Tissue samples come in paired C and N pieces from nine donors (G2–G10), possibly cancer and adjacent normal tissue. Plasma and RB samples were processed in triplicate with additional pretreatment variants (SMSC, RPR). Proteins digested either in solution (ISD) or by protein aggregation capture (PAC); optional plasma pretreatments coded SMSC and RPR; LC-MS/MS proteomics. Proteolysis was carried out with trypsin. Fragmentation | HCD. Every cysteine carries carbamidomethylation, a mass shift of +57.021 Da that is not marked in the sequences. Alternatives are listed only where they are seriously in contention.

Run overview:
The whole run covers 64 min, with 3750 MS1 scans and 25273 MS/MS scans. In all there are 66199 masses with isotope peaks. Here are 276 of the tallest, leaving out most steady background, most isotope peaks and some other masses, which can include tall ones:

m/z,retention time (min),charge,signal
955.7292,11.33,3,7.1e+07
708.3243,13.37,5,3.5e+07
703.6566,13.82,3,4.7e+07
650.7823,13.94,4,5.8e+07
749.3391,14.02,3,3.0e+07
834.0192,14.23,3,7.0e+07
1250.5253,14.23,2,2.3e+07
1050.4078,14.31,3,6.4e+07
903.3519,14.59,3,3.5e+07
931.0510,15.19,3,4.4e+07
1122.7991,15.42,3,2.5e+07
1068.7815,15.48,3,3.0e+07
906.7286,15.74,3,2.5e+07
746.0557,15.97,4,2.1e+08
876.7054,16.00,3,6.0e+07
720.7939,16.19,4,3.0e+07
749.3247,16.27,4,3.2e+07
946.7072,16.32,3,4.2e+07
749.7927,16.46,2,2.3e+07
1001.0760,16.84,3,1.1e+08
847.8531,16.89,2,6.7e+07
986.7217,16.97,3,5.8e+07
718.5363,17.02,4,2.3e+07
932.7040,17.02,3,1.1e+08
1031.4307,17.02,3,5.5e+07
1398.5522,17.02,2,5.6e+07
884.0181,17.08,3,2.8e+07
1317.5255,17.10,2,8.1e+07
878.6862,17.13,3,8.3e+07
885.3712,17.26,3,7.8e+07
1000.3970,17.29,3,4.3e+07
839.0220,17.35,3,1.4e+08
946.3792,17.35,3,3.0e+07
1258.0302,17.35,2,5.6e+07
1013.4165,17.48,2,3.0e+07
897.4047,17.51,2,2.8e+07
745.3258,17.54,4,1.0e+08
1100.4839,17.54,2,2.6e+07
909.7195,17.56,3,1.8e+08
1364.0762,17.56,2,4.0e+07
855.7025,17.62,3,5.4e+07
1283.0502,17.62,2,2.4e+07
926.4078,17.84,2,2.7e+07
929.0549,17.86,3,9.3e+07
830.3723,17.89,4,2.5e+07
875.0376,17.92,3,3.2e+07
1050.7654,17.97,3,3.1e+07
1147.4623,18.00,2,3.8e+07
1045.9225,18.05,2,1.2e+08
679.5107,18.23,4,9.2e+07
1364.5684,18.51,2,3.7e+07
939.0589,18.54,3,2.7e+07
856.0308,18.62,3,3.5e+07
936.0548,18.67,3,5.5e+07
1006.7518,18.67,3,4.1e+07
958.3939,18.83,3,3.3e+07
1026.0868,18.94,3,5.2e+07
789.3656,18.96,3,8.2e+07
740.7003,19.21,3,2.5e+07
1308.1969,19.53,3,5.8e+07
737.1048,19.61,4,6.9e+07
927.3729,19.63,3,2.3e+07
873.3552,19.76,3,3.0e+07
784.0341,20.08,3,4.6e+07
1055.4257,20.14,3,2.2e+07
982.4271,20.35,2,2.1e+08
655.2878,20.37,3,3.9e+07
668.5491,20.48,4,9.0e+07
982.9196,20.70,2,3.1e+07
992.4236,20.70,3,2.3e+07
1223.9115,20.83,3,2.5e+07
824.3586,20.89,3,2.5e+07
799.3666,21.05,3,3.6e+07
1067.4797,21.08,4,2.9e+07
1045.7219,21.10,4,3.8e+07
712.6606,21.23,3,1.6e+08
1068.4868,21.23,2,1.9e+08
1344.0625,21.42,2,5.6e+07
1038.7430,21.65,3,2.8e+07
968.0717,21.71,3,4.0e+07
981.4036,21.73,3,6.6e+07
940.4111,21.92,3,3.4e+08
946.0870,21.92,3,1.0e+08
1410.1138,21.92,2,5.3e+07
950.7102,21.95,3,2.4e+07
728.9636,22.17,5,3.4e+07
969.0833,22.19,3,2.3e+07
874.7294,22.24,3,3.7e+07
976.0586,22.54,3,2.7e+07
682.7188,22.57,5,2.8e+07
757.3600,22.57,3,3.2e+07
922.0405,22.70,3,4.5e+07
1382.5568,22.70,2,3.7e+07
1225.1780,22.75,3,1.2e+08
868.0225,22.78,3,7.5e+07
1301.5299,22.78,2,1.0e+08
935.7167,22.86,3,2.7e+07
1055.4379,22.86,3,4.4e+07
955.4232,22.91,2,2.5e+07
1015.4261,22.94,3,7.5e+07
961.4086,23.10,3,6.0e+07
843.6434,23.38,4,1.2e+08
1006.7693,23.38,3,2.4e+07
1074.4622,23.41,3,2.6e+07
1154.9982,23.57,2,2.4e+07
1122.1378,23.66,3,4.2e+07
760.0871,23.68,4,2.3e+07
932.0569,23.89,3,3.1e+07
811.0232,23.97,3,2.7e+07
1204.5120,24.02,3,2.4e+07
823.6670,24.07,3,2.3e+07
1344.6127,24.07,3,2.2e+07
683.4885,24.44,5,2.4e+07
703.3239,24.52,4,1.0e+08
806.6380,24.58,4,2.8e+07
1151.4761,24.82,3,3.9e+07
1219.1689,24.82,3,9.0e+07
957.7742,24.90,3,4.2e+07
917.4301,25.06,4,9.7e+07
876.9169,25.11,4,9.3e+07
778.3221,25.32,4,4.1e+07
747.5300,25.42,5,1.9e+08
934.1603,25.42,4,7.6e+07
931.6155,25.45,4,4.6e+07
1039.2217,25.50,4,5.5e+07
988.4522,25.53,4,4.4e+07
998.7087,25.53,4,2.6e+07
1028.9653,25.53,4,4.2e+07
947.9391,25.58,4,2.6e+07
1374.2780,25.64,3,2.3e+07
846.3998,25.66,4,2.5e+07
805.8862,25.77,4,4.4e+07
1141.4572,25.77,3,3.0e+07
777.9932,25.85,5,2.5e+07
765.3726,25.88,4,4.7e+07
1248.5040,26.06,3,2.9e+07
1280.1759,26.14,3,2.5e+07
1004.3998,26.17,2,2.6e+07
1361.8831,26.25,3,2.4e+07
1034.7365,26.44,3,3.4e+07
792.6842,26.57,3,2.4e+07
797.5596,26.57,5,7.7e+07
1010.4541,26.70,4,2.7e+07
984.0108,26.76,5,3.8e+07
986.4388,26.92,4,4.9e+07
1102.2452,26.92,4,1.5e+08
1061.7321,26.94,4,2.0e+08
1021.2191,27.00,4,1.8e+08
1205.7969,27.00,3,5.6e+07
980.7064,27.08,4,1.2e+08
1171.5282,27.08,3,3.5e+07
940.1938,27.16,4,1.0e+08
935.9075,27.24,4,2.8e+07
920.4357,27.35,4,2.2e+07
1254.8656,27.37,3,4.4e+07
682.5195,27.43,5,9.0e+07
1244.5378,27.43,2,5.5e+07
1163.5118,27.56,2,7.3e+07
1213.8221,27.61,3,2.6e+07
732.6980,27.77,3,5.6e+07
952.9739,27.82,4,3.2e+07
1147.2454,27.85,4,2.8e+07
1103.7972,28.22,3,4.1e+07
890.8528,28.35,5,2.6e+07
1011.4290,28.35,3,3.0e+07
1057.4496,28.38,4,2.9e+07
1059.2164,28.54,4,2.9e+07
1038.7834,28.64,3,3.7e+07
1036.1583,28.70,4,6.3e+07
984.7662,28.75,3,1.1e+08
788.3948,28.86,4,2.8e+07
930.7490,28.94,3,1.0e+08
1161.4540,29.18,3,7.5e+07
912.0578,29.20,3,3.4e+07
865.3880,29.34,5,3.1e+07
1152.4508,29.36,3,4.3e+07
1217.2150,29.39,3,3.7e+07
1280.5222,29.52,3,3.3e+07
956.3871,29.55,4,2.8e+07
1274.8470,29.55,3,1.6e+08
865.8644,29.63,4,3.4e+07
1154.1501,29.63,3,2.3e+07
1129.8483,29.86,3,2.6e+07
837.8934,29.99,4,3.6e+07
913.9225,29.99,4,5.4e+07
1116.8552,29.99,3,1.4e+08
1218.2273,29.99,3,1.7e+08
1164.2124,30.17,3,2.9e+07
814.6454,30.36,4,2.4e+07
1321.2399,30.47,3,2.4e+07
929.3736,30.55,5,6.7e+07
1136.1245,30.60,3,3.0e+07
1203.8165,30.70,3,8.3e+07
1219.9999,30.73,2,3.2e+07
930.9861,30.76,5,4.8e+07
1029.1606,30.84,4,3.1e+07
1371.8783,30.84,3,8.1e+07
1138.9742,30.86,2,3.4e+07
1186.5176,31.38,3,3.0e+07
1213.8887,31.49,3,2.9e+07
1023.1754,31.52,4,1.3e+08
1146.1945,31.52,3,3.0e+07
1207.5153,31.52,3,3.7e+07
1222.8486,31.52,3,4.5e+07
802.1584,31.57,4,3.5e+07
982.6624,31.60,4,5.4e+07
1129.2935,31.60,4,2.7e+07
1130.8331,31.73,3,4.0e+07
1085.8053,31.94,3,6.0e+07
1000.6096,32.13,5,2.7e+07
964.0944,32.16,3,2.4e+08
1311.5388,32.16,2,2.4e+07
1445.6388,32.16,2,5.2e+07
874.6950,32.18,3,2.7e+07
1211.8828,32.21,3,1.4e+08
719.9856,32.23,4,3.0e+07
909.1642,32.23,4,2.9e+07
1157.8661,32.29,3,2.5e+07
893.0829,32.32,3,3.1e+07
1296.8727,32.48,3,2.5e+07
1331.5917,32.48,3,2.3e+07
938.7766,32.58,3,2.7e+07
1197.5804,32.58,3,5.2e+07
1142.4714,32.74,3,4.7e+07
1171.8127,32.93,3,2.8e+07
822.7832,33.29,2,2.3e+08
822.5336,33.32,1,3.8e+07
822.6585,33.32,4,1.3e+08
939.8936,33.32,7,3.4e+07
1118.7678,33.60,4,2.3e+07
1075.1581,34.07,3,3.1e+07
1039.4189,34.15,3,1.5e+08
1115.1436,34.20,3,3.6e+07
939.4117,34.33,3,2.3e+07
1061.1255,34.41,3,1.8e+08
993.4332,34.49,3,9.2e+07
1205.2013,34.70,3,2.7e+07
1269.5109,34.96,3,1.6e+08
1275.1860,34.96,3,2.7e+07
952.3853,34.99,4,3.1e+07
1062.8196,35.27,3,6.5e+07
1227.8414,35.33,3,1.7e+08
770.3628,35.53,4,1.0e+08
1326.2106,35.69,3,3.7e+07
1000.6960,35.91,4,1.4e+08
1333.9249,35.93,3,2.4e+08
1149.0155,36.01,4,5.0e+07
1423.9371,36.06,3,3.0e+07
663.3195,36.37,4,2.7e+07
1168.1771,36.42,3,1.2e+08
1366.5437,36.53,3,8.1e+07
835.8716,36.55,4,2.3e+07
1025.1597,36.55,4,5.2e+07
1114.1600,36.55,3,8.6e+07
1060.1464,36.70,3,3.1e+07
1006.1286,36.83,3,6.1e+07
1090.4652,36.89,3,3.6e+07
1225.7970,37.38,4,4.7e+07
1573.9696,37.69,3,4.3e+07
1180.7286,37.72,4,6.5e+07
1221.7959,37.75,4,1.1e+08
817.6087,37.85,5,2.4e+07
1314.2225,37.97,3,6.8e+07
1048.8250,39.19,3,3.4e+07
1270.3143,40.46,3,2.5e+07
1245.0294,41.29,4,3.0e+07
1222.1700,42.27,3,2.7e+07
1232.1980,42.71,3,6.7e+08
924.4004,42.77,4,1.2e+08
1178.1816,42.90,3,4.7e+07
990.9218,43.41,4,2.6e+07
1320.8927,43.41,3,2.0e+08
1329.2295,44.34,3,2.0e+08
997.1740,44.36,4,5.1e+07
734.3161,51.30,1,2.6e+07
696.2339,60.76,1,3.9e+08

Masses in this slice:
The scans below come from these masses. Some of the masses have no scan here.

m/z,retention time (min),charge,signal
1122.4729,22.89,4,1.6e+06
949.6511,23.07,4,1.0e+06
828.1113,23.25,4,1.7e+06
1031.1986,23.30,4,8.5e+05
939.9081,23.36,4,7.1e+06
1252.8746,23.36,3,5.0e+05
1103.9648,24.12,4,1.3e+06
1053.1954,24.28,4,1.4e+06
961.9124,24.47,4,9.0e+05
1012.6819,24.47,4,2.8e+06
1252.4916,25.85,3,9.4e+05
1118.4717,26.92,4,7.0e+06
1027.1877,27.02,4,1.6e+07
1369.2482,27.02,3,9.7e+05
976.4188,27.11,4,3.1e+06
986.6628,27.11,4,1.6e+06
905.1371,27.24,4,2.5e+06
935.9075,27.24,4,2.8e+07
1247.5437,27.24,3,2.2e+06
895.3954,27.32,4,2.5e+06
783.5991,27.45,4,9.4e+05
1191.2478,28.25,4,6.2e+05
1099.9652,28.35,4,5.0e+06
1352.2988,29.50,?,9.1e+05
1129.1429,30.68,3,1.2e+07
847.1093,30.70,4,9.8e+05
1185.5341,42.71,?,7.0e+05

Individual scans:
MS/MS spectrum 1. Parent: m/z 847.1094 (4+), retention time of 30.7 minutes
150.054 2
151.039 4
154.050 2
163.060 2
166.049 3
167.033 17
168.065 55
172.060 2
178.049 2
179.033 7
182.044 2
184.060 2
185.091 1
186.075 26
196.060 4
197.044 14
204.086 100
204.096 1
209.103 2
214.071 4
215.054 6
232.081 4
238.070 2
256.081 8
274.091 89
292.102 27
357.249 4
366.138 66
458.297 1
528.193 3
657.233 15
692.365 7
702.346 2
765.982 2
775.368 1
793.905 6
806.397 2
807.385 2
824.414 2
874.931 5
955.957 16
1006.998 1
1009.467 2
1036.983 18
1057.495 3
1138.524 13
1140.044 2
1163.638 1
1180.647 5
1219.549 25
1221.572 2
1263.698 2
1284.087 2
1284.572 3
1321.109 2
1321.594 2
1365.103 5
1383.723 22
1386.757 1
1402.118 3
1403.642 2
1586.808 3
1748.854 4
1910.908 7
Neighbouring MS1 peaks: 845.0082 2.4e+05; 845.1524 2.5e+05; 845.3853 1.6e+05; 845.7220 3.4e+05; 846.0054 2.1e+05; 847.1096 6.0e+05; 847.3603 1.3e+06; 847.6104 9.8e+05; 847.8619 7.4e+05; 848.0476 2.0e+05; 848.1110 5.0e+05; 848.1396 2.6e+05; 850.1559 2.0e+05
Assigned peaks: 357.25 is y3 | 458.30 is y4 | 209.10 is b2 | 824.41 is b7 | 806.40 is b7-H2O | 807.39 is b7-NH3 | 168.07 is oxonium HexNAc-2H2O | 186.08 is oxonium HexNAc-H2O | 204.09 is oxonium HexNAc | 274.09 is oxonium NeuAc-H2O | 292.10 is oxonium NeuAc | 366.14 is oxonium HexHexNAc | 528.19 is oxonium Hex2HexNAc | 657.23 is oxonium HexHexNAcNeuAc | 692.37 is Y1^2 | 793.91 is Y2^2 | 874.93 is Y3^2 | 955.96 is Y4^2 | 1036.98 is Y5^2 | 1180.65 is Y0 | 1383.72 is Y1 | 1586.81 is Y2 | 1748.85 is Y3 | 1910.91 is Y4
Candidate sequences:
1. HAN[Glycan:HexNAc4Hex5NeuAc2]WTLTPLK	high, 90%

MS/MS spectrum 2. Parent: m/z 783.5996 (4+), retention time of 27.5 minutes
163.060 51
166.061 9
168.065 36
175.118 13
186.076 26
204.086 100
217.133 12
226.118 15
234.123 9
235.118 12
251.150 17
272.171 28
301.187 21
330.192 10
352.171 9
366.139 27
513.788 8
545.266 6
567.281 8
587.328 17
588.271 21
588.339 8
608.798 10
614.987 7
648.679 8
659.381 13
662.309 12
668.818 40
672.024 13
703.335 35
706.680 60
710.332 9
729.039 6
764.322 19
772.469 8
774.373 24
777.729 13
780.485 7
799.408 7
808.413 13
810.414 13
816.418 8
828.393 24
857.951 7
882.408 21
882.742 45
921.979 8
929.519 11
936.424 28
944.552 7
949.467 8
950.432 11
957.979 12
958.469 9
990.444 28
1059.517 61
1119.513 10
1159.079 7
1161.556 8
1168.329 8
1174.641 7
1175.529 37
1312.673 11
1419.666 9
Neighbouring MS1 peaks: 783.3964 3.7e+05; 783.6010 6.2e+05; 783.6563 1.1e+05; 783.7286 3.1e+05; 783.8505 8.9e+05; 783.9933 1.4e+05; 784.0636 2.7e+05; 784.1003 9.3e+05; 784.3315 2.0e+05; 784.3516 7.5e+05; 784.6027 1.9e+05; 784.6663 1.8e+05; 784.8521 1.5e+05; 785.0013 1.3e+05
Assigned peaks: 175.12 is y1 | 272.17 is y2 | 588.34 is y5 | 659.38 is y6 | 330.19 is y6^2 | 772.47 is y7 | 944.55 is y9 | 251.15 is b2 | 168.07 is oxonium HexNAc-2H2O | 186.08 is oxonium HexNAc-H2O | 204.09 is oxonium HexNAc | 366.14 is oxonium HexHexNAc | 706.68 is Y1^3 | 774.37 is Y2^3 | 828.39 is Y3^3 | 882.41 is Y4^3 | 936.42 is Y5^3 | 957.98 is Y0^2 | 1059.52 is Y1^2 | 882.74 is Y4^3 isotope
Candidate sequences:
1. IHMDCSN[Glycan:HexNAc2Hex5]LTALATSKPR	high, 90%

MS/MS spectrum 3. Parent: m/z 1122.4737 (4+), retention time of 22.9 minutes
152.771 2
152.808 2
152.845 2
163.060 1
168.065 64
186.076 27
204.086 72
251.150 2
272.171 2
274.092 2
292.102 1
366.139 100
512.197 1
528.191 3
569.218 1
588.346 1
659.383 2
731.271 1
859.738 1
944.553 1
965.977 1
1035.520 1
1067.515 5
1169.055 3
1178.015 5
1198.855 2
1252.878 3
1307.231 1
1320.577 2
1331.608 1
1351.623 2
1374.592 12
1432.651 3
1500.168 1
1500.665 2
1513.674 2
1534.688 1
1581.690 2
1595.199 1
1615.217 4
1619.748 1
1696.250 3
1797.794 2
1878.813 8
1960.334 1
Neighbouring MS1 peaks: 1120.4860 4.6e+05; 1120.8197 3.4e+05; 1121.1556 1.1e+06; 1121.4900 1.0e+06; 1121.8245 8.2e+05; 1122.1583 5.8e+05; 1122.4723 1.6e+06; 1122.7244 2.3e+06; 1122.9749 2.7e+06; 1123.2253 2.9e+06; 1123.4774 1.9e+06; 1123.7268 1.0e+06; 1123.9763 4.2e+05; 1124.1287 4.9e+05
Assigned peaks: 272.17 is y2 | 588.35 is y5 | 659.38 is y6 | 944.55 is y9 | 251.15 is b2 | 1513.67 is b14-H2O | 168.07 is oxonium HexNAc-2H2O | 186.08 is oxonium HexNAc-H2O | 204.09 is oxonium HexNAc | 274.09 is oxonium NeuAc-H2O | 292.10 is oxonium NeuAc | 366.14 is oxonium HexHexNAc | 512.20 is oxonium HexHexNAcFuc | 528.19 is oxonium Hex2HexNAc | 965.98 is Y0^2 | 1067.52 is Y1^2 | 1169.06 is Y2^2
Candidate sequences:
1. IHM[Oxidation]DCSN[Glycan:HexNAc5Hex5Fuc1NeuAc2]LTALATSKPR selected as M+2	high, 90%

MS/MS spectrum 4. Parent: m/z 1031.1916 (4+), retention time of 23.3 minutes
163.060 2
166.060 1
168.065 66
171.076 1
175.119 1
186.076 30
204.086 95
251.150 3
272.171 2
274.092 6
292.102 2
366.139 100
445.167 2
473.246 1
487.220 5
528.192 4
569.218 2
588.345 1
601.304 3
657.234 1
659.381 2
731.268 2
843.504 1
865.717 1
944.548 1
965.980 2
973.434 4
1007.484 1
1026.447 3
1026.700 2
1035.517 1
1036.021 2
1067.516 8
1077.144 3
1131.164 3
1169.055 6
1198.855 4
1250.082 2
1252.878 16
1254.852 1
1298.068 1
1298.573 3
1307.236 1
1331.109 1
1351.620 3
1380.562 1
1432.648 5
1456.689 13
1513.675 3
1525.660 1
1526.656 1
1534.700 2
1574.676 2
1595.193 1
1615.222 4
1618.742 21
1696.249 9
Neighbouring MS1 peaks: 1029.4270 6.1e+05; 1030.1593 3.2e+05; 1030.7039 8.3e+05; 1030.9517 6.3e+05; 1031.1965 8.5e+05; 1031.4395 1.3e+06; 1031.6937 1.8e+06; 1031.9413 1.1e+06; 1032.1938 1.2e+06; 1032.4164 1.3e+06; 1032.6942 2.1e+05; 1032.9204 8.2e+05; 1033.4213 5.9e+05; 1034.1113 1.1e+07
Assigned peaks: 175.12 is y1 | 272.17 is y2 | 588.35 is y5 | 659.38 is y6 | 843.50 is y8 | 944.55 is y9 | 251.15 is b2 | 1513.68 is b14-H2O | 168.07 is oxonium HexNAc-2H2O | 186.08 is oxonium HexNAc-H2O | 204.09 is oxonium HexNAc | 366.14 is oxonium HexHexNAc | 528.19 is oxonium Hex2HexNAc | 965.98 is Y0^2 | 1067.52 is Y1^2 | 1169.06 is Y2^2 | 1250.08 is Y3^2 | 1331.11 is Y4^2
Candidate sequences:
1. IHM[Oxidation]DCSNLTALATSKPR carrying about 2191 Da of N-glycan of unsettled composition	high, 90%

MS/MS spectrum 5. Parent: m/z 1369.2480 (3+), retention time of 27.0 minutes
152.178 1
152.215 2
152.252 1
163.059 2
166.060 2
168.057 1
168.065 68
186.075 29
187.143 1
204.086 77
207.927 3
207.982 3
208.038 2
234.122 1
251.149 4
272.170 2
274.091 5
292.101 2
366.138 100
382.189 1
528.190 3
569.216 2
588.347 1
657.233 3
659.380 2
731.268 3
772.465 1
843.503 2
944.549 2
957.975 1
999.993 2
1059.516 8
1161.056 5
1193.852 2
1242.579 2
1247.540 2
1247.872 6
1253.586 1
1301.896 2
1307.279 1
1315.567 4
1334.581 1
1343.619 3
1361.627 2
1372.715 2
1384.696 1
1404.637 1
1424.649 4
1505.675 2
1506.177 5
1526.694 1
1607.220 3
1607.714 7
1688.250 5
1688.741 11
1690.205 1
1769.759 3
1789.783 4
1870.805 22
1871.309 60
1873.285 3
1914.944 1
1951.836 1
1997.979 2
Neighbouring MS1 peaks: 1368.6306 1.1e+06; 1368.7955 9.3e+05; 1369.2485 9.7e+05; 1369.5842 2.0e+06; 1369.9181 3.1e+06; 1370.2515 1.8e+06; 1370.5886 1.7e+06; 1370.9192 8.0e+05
Assigned peaks: 272.17 is y2 | 588.35 is y5 | 659.38 is y6 | 772.47 is y7 | 843.50 is y8 | 944.55 is y9 | 251.15 is b2 | 382.19 is b3 | 168.07 is oxonium HexNAc-2H2O | 186.08 is oxonium HexNAc-H2O | 204.09 is oxonium HexNAc | 366.14 is oxonium HexHexNAc | 528.19 is oxonium Hex2HexNAc | 957.98 is Y0^2 | 1059.52 is Y1^2 | 1161.06 is Y2^2 | 1914.94 is Y0
Candidate sequences:
1. IHMDCSNLTALATSKPR with an N-glycan of about 2191 Da, composition not settled	high, 90%

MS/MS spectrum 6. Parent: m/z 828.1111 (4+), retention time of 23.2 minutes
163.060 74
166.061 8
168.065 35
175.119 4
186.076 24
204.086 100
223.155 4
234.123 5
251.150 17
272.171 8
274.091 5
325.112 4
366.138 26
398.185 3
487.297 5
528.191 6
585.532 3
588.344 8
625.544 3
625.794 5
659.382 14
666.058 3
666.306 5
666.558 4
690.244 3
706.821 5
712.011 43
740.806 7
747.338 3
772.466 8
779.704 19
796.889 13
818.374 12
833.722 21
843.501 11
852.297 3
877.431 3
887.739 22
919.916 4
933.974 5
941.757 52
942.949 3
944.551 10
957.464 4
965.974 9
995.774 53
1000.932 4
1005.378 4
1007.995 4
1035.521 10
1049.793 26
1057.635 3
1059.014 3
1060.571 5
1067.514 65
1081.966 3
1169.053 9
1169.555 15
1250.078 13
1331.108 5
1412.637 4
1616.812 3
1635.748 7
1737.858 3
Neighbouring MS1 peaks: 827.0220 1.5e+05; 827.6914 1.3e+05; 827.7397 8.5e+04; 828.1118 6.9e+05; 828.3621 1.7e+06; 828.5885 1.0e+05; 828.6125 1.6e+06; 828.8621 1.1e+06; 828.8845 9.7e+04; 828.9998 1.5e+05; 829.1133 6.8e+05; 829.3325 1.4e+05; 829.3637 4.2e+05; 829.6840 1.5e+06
Assigned peaks: 175.12 is y1 | 272.17 is y2 | 487.30 is y4 | 588.34 is y5 | 659.38 is y6 | 772.47 is y7 | 843.50 is y8 | 944.55 is y9 | 1057.64 is y10 | 251.15 is b2 | 398.19 is b3 | 1616.81 is y15-CH4SO | 223.16 is a2 | 168.07 is oxonium HexNAc-2H2O | 186.08 is oxonium HexNAc-H2O | 204.09 is oxonium HexNAc | 366.14 is oxonium HexHexNAc | 528.19 is oxonium Hex2HexNAc | 625.54 is Y3^4 | 666.06 is Y4^4 | 712.01 is Y1^3 | 779.70 is Y2^3 | 833.72 is Y3^3 | 887.74 is Y4^3 | 941.76 is Y5^3 | 965.97 is Y0^2 | 1067.51 is Y1^2 | 1169.05 is Y2^2 | 1250.08 is Y3^2 | 1331.11 is Y4^2 | 625.79 is Y3^4 isotope | 666.31 is Y4^4 isotope | 666.56 is Y4^4 2nd isotope | 1169.56 is Y2^2 isotope
Candidate sequences:
1. IHM[Oxidation]DCSN[Glycan:HexNAc2Hex6]LTALATSKPR	high, 90%

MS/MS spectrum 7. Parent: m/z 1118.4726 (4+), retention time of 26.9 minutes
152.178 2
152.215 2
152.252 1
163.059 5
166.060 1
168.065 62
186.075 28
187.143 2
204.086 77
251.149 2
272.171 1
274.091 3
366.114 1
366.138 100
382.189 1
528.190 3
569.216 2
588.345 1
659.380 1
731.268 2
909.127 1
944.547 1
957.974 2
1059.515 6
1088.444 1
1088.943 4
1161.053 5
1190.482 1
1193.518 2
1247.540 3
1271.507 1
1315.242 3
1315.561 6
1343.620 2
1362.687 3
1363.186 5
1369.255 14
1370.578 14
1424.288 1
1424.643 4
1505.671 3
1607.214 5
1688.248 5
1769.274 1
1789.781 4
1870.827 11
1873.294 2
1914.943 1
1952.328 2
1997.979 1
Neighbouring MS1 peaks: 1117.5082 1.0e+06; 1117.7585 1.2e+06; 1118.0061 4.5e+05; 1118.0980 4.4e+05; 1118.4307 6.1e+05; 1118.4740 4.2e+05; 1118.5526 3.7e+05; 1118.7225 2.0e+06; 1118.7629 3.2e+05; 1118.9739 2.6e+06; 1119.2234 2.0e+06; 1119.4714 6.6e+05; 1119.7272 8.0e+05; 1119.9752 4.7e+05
Assigned peaks: 272.17 is y2 | 588.35 is y5 | 659.38 is y6 | 944.55 is y9 | 251.15 is b2 | 382.19 is b3 | 168.07 is oxonium HexNAc-2H2O | 186.08 is oxonium HexNAc-H2O | 204.09 is oxonium HexNAc | 366.14 is oxonium HexHexNAc | 528.19 is oxonium Hex2HexNAc | 957.97 is Y0^2 | 1059.52 is Y1^2 | 1161.05 is Y2^2 | 1914.94 is Y0
Candidate sequences:
1. IHMDCSN[Glycan:HexNAc7Hex7]LTALATSKPR	high, 90%

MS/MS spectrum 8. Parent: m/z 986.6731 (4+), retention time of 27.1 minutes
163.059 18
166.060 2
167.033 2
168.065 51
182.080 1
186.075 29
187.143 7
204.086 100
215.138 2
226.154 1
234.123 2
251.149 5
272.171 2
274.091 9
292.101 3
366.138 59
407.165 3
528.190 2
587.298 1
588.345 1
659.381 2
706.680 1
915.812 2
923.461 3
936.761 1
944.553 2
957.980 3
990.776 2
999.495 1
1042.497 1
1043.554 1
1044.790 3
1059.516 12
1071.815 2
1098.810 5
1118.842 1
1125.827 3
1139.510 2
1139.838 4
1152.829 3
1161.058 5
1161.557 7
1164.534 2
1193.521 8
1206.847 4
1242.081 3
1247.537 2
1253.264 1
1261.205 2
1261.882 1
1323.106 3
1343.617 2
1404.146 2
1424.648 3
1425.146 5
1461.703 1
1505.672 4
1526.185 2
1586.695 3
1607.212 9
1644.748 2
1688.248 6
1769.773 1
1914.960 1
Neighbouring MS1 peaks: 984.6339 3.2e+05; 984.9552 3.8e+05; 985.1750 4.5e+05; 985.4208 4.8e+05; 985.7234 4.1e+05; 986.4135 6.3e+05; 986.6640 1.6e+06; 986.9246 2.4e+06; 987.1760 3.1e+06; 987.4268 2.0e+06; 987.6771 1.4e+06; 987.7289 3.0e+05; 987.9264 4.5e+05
Assigned peaks: 272.17 is y2 | 588.35 is y5 | 659.38 is y6 | 944.55 is y9 | 251.15 is b2 | 168.07 is oxonium HexNAc-2H2O | 186.08 is oxonium HexNAc-H2O | 204.09 is oxonium HexNAc | 366.14 is oxonium HexHexNAc | 528.19 is oxonium Hex2HexNAc | 706.68 is Y1^3 | 957.98 is Y0^2 | 1059.52 is Y1^2 | 1161.06 is Y2^2 | 1242.08 is Y3^2 | 1323.11 is Y4^2 | 1404.15 is Y5^2 | 1914.96 is Y0 | 187.14 is int(LT-CO) | 215.14 is int(LT) | 226.15 is int(KP) | 1161.56 is Y2^2 isotope
Candidate sequences:
1. IHMDCSNLTALATSKPR, glycosylated (about 2029 Da of glycan, composition uncertain)	high, 90%

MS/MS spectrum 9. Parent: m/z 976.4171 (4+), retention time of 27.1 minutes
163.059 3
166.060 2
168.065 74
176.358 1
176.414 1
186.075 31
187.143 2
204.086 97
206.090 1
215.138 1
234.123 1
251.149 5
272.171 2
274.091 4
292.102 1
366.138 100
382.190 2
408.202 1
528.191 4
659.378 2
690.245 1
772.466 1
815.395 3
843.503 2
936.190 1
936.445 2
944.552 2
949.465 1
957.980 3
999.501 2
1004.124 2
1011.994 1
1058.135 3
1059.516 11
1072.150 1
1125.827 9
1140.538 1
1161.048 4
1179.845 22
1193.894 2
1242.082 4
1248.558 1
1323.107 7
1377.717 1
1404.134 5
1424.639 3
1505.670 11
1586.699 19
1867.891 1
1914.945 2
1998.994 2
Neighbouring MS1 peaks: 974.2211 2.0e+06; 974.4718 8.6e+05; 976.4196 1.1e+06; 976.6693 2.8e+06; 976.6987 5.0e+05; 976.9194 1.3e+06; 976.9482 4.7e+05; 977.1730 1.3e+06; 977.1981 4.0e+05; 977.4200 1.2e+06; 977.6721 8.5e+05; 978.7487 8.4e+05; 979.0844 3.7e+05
Assigned peaks: 272.17 is y2 | 659.38 is y6 | 772.47 is y7 | 843.50 is y8 | 944.55 is y9 | 251.15 is b2 | 382.19 is b3 | 168.07 is oxonium HexNAc-2H2O | 186.08 is oxonium HexNAc-H2O | 204.09 is oxonium HexNAc | 366.14 is oxonium HexHexNAc | 528.19 is oxonium Hex2HexNAc | 957.98 is Y0^2 | 1059.52 is Y1^2 | 1161.05 is Y2^2 | 1242.08 is Y3^2 | 1323.11 is Y4^2 | 1404.13 is Y5^2 | 1914.95 is Y0 | 187.14 is int(LT-CO) | 215.14 is int(LT)
Candidate sequences:
1. IHMDCSNLTALATSKPR with an N-glycan of about 1988 Da, composition not settled	high, 90%

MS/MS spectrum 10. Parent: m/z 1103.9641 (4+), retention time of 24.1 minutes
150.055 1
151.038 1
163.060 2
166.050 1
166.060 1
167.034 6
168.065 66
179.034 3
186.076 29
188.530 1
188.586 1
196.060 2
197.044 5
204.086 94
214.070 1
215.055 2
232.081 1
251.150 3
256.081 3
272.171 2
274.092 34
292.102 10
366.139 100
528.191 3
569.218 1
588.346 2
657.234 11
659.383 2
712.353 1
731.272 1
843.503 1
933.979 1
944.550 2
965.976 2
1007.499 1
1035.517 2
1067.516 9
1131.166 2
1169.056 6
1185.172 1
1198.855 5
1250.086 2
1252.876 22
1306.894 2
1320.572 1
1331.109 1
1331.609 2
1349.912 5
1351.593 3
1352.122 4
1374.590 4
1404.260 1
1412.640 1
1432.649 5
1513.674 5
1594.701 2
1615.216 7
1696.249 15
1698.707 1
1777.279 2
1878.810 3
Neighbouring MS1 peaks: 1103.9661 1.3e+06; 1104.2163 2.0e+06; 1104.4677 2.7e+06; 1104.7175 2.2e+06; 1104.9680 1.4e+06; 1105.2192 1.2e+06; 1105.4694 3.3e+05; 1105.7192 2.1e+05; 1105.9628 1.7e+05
Assigned peaks: 272.17 is y2 | 588.35 is y5 | 659.38 is y6 | 843.50 is y8 | 944.55 is y9 | 251.15 is b2 | 1513.67 is b14-H2O | 168.07 is oxonium HexNAc-2H2O | 186.08 is oxonium HexNAc-H2O | 204.09 is oxonium HexNAc | 274.09 is oxonium NeuAc-H2O | 292.10 is oxonium NeuAc | 366.14 is oxonium HexHexNAc | 528.19 is oxonium Hex2HexNAc | 657.23 is oxonium HexHexNAcNeuAc | 965.98 is Y0^2 | 1067.52 is Y1^2 | 1169.06 is Y2^2 | 1250.09 is Y3^2 | 1331.11 is Y4^2 | 1331.61 is Y4^2 isotope
Candidate sequences:
1. IHM[Oxidation]DCSN[Glycan:HexNAc6Hex6NeuAc1]LTALATSKPR	high, 90%

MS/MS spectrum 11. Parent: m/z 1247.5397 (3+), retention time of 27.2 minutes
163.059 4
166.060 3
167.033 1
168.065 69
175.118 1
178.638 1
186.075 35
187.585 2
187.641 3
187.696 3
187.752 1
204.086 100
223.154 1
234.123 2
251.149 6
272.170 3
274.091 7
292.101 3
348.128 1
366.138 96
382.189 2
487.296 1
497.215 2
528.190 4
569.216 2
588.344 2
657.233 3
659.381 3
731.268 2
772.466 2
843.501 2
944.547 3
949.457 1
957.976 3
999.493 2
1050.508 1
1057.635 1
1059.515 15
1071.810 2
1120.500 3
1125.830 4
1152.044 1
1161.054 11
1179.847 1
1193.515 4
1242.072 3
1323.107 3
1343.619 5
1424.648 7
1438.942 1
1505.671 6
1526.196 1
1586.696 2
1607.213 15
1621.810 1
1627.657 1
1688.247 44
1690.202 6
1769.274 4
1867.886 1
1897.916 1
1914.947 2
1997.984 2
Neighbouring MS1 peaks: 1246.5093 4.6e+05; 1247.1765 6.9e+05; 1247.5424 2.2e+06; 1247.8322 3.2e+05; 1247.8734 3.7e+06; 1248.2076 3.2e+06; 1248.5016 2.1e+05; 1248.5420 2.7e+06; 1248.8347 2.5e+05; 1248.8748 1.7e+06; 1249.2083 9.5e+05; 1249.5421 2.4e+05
Assigned peaks: 175.12 is y1 | 272.17 is y2 | 487.30 is y4 | 588.34 is y5 | 659.38 is y6 | 772.47 is y7 | 843.50 is y8 | 944.55 is y9 | 1057.64 is y10 | 251.15 is b2 | 382.19 is b3 | 497.22 is b4 | 223.15 is a2 | 168.07 is oxonium HexNAc-2H2O | 186.08 is oxonium HexNAc-H2O | 204.09 is oxonium HexNAc | 366.14 is oxonium HexHexNAc | 528.19 is oxonium Hex2HexNAc | 957.98 is Y0^2 | 1059.52 is Y1^2 | 1161.05 is Y2^2 | 1242.07 is Y3^2 | 1323.11 is Y4^2 | 1914.95 is Y0
Candidate sequences:
1. IHMDCSNLTALATSKPR plus an N-glycan near 1826 Da; its composition is open	high, 90%

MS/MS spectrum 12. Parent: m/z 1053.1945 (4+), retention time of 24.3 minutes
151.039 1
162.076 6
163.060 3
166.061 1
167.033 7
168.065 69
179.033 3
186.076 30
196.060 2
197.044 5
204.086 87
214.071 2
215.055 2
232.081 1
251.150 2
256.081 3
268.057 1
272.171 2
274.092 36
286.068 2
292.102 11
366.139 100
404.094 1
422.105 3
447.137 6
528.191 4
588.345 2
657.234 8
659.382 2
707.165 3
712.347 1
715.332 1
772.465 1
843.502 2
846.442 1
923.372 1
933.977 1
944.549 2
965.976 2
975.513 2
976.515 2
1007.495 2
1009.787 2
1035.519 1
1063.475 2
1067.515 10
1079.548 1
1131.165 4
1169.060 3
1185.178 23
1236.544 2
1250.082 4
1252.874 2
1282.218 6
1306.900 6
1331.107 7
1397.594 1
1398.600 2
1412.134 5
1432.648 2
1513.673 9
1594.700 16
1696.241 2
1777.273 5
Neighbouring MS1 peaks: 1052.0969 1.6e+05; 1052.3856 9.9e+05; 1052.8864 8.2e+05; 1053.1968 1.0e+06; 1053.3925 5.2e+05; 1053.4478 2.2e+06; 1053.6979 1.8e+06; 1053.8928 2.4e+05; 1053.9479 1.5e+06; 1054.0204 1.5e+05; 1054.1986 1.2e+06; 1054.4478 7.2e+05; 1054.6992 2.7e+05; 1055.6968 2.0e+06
Assigned peaks: 272.17 is y2 | 588.35 is y5 | 659.38 is y6 | 772.47 is y7 | 843.50 is y8 | 944.55 is y9 | 251.15 is b2 | 1513.67 is b14-H2O | 168.07 is oxonium HexNAc-2H2O | 186.08 is oxonium HexNAc-H2O | 204.09 is oxonium HexNAc | 274.09 is oxonium NeuAc-H2O | 292.10 is oxonium NeuAc | 366.14 is oxonium HexHexNAc | 528.19 is oxonium Hex2HexNAc | 657.23 is oxonium HexHexNAcNeuAc | 965.98 is Y0^2 | 1067.52 is Y1^2 | 1169.06 is Y2^2 | 1250.08 is Y3^2 | 1331.11 is Y4^2 | 1412.13 is Y5^2
Candidate sequences:
1. IHM[Oxidation]DCSN[Glycan:HexNAc5Hex6NeuAc1]LTALATSKPR	high, 90%

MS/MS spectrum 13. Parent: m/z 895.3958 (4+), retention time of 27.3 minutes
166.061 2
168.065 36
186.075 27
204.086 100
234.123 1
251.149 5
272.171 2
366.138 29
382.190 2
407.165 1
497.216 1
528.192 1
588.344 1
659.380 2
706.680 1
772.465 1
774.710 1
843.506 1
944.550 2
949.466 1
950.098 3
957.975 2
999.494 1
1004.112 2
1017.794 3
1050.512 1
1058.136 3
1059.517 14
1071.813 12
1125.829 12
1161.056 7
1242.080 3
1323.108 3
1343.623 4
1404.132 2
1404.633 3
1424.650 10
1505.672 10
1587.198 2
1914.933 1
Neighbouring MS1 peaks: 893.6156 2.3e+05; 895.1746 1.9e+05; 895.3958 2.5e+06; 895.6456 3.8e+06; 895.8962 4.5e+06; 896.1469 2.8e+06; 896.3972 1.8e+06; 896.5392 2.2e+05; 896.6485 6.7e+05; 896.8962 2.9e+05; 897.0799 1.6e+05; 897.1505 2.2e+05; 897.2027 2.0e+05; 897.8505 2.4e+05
Assigned peaks: 272.17 is y2 | 588.34 is y5 | 659.38 is y6 | 772.47 is y7 | 843.51 is y8 | 944.55 is y9 | 251.15 is b2 | 382.19 is b3 | 497.22 is b4 | 168.07 is oxonium HexNAc-2H2O | 186.08 is oxonium HexNAc-H2O | 204.09 is oxonium HexNAc | 366.14 is oxonium HexHexNAc | 528.19 is oxonium Hex2HexNAc | 706.68 is Y1^3 | 957.98 is Y0^2 | 1059.52 is Y1^2 | 1161.06 is Y2^2 | 1242.08 is Y3^2 | 1323.11 is Y4^2 | 1404.13 is Y5^2 | 1914.93 is Y0 | 1404.63 is Y5^2 isotope
Candidate sequences:
1. IHMDCSN[Glycan:HexNAc5Hex4]LTALATSKPR	high, 90%

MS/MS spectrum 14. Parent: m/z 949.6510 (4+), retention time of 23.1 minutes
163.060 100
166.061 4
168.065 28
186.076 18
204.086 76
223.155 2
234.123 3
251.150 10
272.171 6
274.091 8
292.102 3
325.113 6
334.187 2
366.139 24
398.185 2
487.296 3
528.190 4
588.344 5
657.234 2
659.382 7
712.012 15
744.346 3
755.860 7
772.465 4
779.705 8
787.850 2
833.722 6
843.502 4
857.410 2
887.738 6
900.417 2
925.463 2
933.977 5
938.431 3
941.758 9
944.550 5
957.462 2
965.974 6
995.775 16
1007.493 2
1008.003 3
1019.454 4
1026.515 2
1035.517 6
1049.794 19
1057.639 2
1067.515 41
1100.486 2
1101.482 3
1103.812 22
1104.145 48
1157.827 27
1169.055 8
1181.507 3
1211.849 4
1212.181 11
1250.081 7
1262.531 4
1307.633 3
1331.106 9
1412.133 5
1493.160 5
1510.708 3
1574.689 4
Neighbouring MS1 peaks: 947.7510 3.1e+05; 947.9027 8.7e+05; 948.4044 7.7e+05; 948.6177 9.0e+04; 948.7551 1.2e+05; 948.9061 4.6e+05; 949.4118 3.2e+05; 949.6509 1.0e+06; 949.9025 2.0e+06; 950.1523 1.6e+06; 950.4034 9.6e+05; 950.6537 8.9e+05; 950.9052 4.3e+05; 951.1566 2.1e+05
Assigned peaks: 272.17 is y2 | 487.30 is y4 | 588.34 is y5 | 659.38 is y6 | 772.47 is y7 | 843.50 is y8 | 944.55 is y9 | 1057.64 is y10 | 251.15 is b2 | 398.19 is b3 | 334.19 is b3-CH4SO | 223.16 is a2 | 168.07 is oxonium HexNAc-2H2O | 186.08 is oxonium HexNAc-H2O | 204.09 is oxonium HexNAc | 366.14 is oxonium HexHexNAc | 528.19 is oxonium Hex2HexNAc | 712.01 is Y1^3 | 779.71 is Y2^3 | 833.72 is Y3^3 | 887.74 is Y4^3 | 941.76 is Y5^3 | 965.97 is Y0^2 | 1067.52 is Y1^2 | 1169.06 is Y2^2 | 1250.08 is Y3^2 | 1331.11 is Y4^2 | 1412.13 is Y5^2
Candidate sequences:
1. IHM[Oxidation]DCSNLTALATSKPR with an N-glycan of about 1865 Da, composition not settled	high, 90%

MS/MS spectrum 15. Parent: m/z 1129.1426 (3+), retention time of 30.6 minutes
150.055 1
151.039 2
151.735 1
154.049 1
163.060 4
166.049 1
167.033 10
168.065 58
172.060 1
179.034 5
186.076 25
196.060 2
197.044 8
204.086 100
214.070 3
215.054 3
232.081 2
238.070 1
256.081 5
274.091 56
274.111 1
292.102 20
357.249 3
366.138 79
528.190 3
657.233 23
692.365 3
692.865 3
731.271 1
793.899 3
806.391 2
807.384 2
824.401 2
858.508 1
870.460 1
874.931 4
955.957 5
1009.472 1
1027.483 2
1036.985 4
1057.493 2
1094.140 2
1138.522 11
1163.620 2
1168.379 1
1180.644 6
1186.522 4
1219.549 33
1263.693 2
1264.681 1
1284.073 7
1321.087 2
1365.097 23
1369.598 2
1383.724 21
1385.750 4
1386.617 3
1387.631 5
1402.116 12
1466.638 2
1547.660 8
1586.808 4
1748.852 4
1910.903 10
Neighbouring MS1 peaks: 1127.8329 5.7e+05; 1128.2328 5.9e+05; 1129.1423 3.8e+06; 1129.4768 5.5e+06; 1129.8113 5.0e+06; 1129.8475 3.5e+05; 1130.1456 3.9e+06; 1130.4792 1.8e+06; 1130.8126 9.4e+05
Assigned peaks: 357.25 is y3 | 858.51 is y7 | 824.40 is b7 | 806.39 is b7-H2O | 807.38 is b7-NH3 | 168.07 is oxonium HexNAc-2H2O | 186.08 is oxonium HexNAc-H2O | 204.09 is oxonium HexNAc | 274.09 is oxonium NeuAc-H2O | 292.10 is oxonium NeuAc | 366.14 is oxonium HexHexNAc | 528.19 is oxonium Hex2HexNAc | 657.23 is oxonium HexHexNAcNeuAc | 692.37 is Y1^2 | 793.90 is Y2^2 | 874.93 is Y3^2 | 955.96 is Y4^2 | 1036.99 is Y5^2 | 1180.64 is Y0 | 1383.72 is Y1 | 1586.81 is Y2 | 1748.85 is Y3 | 1910.90 is Y4 | 692.87 is Y1^2 isotope
Candidate sequences:
1. HAN[Glycan:HexNAc4Hex5NeuAc2]WTLTPLK	high, 90%

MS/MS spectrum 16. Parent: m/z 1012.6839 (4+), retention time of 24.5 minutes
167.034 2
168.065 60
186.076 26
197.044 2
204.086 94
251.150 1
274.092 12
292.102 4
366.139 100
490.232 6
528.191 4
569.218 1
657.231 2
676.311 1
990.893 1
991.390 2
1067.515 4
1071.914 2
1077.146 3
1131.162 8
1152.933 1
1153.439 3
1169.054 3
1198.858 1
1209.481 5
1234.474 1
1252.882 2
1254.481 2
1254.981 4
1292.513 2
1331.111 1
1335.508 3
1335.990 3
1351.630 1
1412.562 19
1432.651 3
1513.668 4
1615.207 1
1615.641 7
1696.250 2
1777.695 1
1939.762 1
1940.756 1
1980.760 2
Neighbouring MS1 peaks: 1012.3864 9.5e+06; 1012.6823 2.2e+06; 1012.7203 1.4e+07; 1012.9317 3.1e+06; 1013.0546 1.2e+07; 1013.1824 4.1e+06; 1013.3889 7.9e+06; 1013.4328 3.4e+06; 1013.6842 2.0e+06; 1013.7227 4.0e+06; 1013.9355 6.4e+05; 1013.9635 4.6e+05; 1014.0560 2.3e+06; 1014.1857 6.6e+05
Assigned peaks: -
Candidate sequences: no peptide assigned

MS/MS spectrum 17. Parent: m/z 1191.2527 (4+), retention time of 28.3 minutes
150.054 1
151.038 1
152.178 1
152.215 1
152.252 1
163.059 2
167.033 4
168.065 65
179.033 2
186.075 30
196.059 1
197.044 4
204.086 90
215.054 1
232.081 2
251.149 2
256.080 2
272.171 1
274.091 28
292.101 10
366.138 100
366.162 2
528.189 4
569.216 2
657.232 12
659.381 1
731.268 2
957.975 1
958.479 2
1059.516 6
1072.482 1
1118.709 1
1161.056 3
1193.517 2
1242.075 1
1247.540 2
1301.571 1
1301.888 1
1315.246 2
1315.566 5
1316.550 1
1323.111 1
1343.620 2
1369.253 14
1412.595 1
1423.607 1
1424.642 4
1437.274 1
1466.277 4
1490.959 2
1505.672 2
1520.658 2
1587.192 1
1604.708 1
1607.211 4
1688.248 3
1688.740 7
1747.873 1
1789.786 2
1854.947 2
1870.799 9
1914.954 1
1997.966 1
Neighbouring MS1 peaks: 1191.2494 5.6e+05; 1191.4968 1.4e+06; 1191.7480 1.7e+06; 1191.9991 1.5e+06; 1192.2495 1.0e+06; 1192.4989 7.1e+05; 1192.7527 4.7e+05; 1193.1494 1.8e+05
Assigned peaks: -
Candidate sequences: no reliable match

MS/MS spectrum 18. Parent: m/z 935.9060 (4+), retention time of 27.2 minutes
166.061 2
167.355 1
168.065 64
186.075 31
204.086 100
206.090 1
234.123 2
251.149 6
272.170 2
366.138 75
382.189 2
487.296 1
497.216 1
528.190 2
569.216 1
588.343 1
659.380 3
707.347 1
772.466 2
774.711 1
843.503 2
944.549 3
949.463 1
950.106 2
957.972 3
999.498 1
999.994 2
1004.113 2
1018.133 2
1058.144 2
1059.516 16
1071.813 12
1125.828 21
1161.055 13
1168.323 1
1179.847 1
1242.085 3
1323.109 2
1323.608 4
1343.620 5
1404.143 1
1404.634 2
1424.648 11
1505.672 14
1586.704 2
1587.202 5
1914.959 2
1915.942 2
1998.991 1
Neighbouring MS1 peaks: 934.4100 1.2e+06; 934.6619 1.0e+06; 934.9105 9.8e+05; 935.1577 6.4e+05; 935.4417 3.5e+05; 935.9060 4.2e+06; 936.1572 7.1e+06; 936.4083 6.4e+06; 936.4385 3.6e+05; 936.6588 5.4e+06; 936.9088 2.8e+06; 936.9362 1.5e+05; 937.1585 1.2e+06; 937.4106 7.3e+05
Assigned peaks: 272.17 is y2 | 487.30 is y4 | 588.34 is y5 | 659.38 is y6 | 772.47 is y7 | 843.50 is y8 | 944.55 is y9 | 251.15 is b2 | 382.19 is b3 | 497.22 is b4 | 168.07 is oxonium HexNAc-2H2O | 186.08 is oxonium HexNAc-H2O | 204.09 is oxonium HexNAc | 366.14 is oxonium HexHexNAc | 528.19 is oxonium Hex2HexNAc | 957.97 is Y0^2 | 1059.52 is Y1^2 | 1161.06 is Y2^2 | 1242.09 is Y3^2 | 1323.11 is Y4^2 | 1404.14 is Y5^2 | 1914.96 is Y0 | 1323.61 is Y4^2 isotope | 1404.63 is Y5^2 isotope
Candidate sequences:
1. IHMDCSN[Glycan:HexNAc5Hex5]LTALATSKPR	high, 90%

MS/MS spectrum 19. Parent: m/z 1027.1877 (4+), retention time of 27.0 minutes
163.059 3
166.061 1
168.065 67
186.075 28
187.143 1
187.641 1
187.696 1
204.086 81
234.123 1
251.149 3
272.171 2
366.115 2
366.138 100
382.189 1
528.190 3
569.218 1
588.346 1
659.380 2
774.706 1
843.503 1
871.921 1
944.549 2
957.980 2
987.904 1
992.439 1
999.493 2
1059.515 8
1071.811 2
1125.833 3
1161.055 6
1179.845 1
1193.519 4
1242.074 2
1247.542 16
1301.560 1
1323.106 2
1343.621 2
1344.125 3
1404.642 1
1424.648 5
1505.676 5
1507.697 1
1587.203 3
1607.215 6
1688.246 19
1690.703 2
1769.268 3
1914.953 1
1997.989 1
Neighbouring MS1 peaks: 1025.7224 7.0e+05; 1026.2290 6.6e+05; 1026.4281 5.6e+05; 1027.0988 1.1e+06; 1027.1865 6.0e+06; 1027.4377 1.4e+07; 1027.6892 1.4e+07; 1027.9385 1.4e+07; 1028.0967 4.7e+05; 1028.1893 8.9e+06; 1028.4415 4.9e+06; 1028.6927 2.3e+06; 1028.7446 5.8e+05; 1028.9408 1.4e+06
Assigned peaks: 272.17 is y2 | 588.35 is y5 | 659.38 is y6 | 843.50 is y8 | 944.55 is y9 | 251.15 is b2 | 382.19 is b3 | 168.07 is oxonium HexNAc-2H2O | 186.08 is oxonium HexNAc-H2O | 204.09 is oxonium HexNAc | 366.14 is oxonium HexHexNAc | 528.19 is oxonium Hex2HexNAc | 957.98 is Y0^2 | 1059.52 is Y1^2 | 1161.06 is Y2^2 | 1242.07 is Y3^2 | 1323.11 is Y4^2 | 1914.95 is Y0
Candidate sequences:
1. IHMDCSN[Glycan:HexNAc6Hex6]LTALATSKPR	high, 90%

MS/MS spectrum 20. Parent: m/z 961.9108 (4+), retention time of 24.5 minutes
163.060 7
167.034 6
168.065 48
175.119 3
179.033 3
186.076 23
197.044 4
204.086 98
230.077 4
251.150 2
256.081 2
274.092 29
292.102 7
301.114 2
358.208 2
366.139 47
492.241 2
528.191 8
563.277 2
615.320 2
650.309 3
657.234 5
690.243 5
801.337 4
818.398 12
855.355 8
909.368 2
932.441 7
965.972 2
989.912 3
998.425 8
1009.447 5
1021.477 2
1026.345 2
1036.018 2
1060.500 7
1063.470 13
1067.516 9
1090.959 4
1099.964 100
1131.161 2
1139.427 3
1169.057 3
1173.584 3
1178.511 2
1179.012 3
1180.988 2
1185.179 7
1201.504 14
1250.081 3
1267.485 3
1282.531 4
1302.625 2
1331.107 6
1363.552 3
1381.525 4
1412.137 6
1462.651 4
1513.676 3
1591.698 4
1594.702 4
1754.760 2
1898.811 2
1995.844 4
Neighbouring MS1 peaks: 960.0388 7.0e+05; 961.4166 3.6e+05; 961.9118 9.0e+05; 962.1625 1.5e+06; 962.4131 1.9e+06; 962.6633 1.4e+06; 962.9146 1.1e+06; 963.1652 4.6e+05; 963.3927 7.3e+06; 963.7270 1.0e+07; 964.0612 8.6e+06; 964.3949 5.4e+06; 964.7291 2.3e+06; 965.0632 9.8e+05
Assigned peaks: -
Candidate sequences: unidentified

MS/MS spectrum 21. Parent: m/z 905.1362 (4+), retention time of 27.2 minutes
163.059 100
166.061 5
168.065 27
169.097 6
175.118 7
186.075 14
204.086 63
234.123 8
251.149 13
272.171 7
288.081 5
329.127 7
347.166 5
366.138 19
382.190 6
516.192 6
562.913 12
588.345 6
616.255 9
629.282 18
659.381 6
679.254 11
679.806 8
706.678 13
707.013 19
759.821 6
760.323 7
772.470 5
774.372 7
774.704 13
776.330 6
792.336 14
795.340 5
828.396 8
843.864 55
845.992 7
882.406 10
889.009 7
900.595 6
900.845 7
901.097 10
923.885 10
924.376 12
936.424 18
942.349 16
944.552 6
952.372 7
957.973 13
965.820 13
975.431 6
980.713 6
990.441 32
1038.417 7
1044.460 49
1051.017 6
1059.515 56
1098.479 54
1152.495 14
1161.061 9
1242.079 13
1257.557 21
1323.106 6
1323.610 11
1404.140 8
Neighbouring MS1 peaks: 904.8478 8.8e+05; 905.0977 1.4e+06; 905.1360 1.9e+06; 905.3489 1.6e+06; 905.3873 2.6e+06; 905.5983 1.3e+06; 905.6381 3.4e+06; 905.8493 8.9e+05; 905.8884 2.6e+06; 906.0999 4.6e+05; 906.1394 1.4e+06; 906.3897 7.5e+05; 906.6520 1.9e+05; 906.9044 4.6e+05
Assigned peaks: 175.12 is y1 | 272.17 is y2 | 588.35 is y5 | 659.38 is y6 | 772.47 is y7 | 944.55 is y9 | 251.15 is b2 | 382.19 is b3 | 329.13 is b5^2 | 168.07 is oxonium HexNAc-2H2O | 186.08 is oxonium HexNAc-H2O | 204.09 is oxonium HexNAc | 366.14 is oxonium HexHexNAc | 706.68 is Y1^3 | 774.37 is Y2^3 | 828.40 is Y3^3 | 882.41 is Y4^3 | 936.42 is Y5^3 | 957.97 is Y0^2 | 1059.52 is Y1^2 | 1161.06 is Y2^2 | 1242.08 is Y3^2 | 1323.11 is Y4^2 | 1404.14 is Y5^2 | 707.01 is Y1^3 isotope | 774.70 is Y2^3 isotope | 1323.61 is Y4^2 isotope
Candidate sequences:
1. IHMDCSN[Glycan:HexNAc2Hex8]LTALATSKPR	high, 90%

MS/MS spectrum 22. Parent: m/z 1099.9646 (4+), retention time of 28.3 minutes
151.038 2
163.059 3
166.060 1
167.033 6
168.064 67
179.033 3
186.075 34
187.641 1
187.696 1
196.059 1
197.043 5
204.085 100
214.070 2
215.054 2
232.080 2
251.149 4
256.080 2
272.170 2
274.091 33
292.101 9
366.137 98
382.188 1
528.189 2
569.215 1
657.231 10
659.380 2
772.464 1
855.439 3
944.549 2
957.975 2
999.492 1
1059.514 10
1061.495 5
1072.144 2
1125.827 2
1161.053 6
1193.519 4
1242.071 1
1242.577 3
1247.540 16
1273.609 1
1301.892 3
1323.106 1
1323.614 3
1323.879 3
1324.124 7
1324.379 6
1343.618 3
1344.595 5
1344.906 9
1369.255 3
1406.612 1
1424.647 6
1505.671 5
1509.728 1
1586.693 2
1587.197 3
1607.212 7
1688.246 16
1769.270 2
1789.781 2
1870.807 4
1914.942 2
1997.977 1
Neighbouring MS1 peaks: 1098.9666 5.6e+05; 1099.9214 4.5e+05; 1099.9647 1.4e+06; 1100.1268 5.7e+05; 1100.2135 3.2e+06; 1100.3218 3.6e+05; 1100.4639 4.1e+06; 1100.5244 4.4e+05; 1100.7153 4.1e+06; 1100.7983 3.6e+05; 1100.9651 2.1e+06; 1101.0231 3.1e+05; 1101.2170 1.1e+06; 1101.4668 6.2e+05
Assigned peaks: 272.17 is y2 | 659.38 is y6 | 772.46 is y7 | 944.55 is y9 | 251.15 is b2 | 382.19 is b3 | 168.06 is oxonium HexNAc-2H2O | 186.08 is oxonium HexNAc-H2O | 204.09 is oxonium HexNAc | 274.09 is oxonium NeuAc-H2O | 292.10 is oxonium NeuAc | 366.14 is oxonium HexHexNAc | 528.19 is oxonium Hex2HexNAc | 657.23 is oxonium HexHexNAcNeuAc | 957.98 is Y0^2 | 1059.51 is Y1^2 | 1161.05 is Y2^2 | 1242.07 is Y3^2 | 1323.11 is Y4^2 | 1914.94 is Y0 | 1242.58 is Y3^2 isotope | 1323.61 is Y4^2 isotope | 1324.12 is Y4^2 2nd isotope
Candidate sequences:
1. IHMDCSN[Glycan:HexNAc6Hex6NeuAc1]LTALATSKPR	high, 90%

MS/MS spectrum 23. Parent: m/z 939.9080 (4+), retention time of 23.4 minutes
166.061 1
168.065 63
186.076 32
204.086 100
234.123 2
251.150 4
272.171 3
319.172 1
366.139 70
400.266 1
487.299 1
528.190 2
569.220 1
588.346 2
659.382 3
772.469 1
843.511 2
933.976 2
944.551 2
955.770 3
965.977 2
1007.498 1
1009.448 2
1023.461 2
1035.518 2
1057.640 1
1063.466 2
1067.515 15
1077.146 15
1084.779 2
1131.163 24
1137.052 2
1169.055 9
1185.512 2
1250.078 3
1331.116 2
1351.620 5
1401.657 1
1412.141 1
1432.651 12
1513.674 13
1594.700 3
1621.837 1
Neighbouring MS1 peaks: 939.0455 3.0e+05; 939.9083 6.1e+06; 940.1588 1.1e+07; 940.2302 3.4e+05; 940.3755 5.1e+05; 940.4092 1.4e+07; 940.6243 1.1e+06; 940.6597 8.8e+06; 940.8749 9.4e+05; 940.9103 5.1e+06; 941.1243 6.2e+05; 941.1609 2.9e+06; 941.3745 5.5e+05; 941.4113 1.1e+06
Assigned peaks: 272.17 is y2 | 400.27 is y3 | 487.30 is y4 | 588.35 is y5 | 659.38 is y6 | 772.47 is y7 | 843.51 is y8 | 944.55 is y9 | 1057.64 is y10 | 251.15 is b2 | 1513.67 is b14-H2O | 168.07 is oxonium HexNAc-2H2O | 186.08 is oxonium HexNAc-H2O | 204.09 is oxonium HexNAc | 366.14 is oxonium HexHexNAc | 528.19 is oxonium Hex2HexNAc | 965.98 is Y0^2 | 1067.52 is Y1^2 | 1169.06 is Y2^2 | 1250.08 is Y3^2 | 1331.12 is Y4^2 | 1412.14 is Y5^2
Candidate sequences:
1. IHM[Oxidation]DCSN[Glycan:HexNAc5Hex5]LTALATSKPR	high, 90%

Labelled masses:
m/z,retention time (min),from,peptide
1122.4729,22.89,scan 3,IHM[Oxidation]DCSN[Glycan:HexNAc5Hex5Fuc1NeuAc2]LTALATSKPR selected as M+2
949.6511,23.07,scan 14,IHM[Oxidation]DCSNLTALATSKPR plus an N-glycan near 1865 Da; its composition is open
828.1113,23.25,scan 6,IHM[Oxidation]DCSN[Glycan:HexNAc2Hex6]LTALATSKPR
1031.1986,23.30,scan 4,"IHM[Oxidation]DCSNLTALATSKPR, glycosylated (about 2191 Da of glycan, composition uncertain)"
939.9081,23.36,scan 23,IHM[Oxidation]DCSN[Glycan:HexNAc5Hex5]LTALATSKPR
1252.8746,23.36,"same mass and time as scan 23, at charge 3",IHM[Oxidation]DCSN[Glycan:HexNAc5Hex5]LTALATSKPR
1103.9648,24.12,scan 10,IHM[Oxidation]DCSN[Glycan:HexNAc6Hex6NeuAc1]LTALATSKPR
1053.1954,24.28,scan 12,IHM[Oxidation]DCSN[Glycan:HexNAc5Hex6NeuAc1]LTALATSKPR
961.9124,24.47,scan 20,no label
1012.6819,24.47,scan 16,no label
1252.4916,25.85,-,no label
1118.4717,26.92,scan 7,IHMDCSN[Glycan:HexNAc7Hex7]LTALATSKPR
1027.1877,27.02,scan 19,IHMDCSN[Glycan:HexNAc6Hex6]LTALATSKPR
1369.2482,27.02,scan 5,"IHMDCSNLTALATSKPR, glycosylated (about 2191 Da of glycan, composition uncertain)"
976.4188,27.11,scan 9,"IHMDCSNLTALATSKPR, glycosylated (about 1988 Da of glycan, composition uncertain)"
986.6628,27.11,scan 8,"IHMDCSNLTALATSKPR, glycosylated (about 2029 Da of glycan, composition uncertain)"
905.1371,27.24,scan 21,IHMDCSN[Glycan:HexNAc2Hex8]LTALATSKPR
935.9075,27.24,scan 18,IHMDCSN[Glycan:HexNAc5Hex5]LTALATSKPR
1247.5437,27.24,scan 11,"IHMDCSNLTALATSKPR, glycosylated (about 1826 Da of glycan, composition uncertain)"
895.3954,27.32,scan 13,IHMDCSN[Glycan:HexNAc5Hex4]LTALATSKPR
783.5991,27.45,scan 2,IHMDCSN[Glycan:HexNAc2Hex5]LTALATSKPR
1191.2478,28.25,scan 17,no label
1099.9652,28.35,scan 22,IHMDCSN[Glycan:HexNAc6Hex6NeuAc1]LTALATSKPR
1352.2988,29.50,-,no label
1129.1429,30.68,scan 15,HAN[Glycan:HexNAc4Hex5NeuAc2]WTLTPLK
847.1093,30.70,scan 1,HAN[Glycan:HexNAc4Hex5NeuAc2]WTLTPLK
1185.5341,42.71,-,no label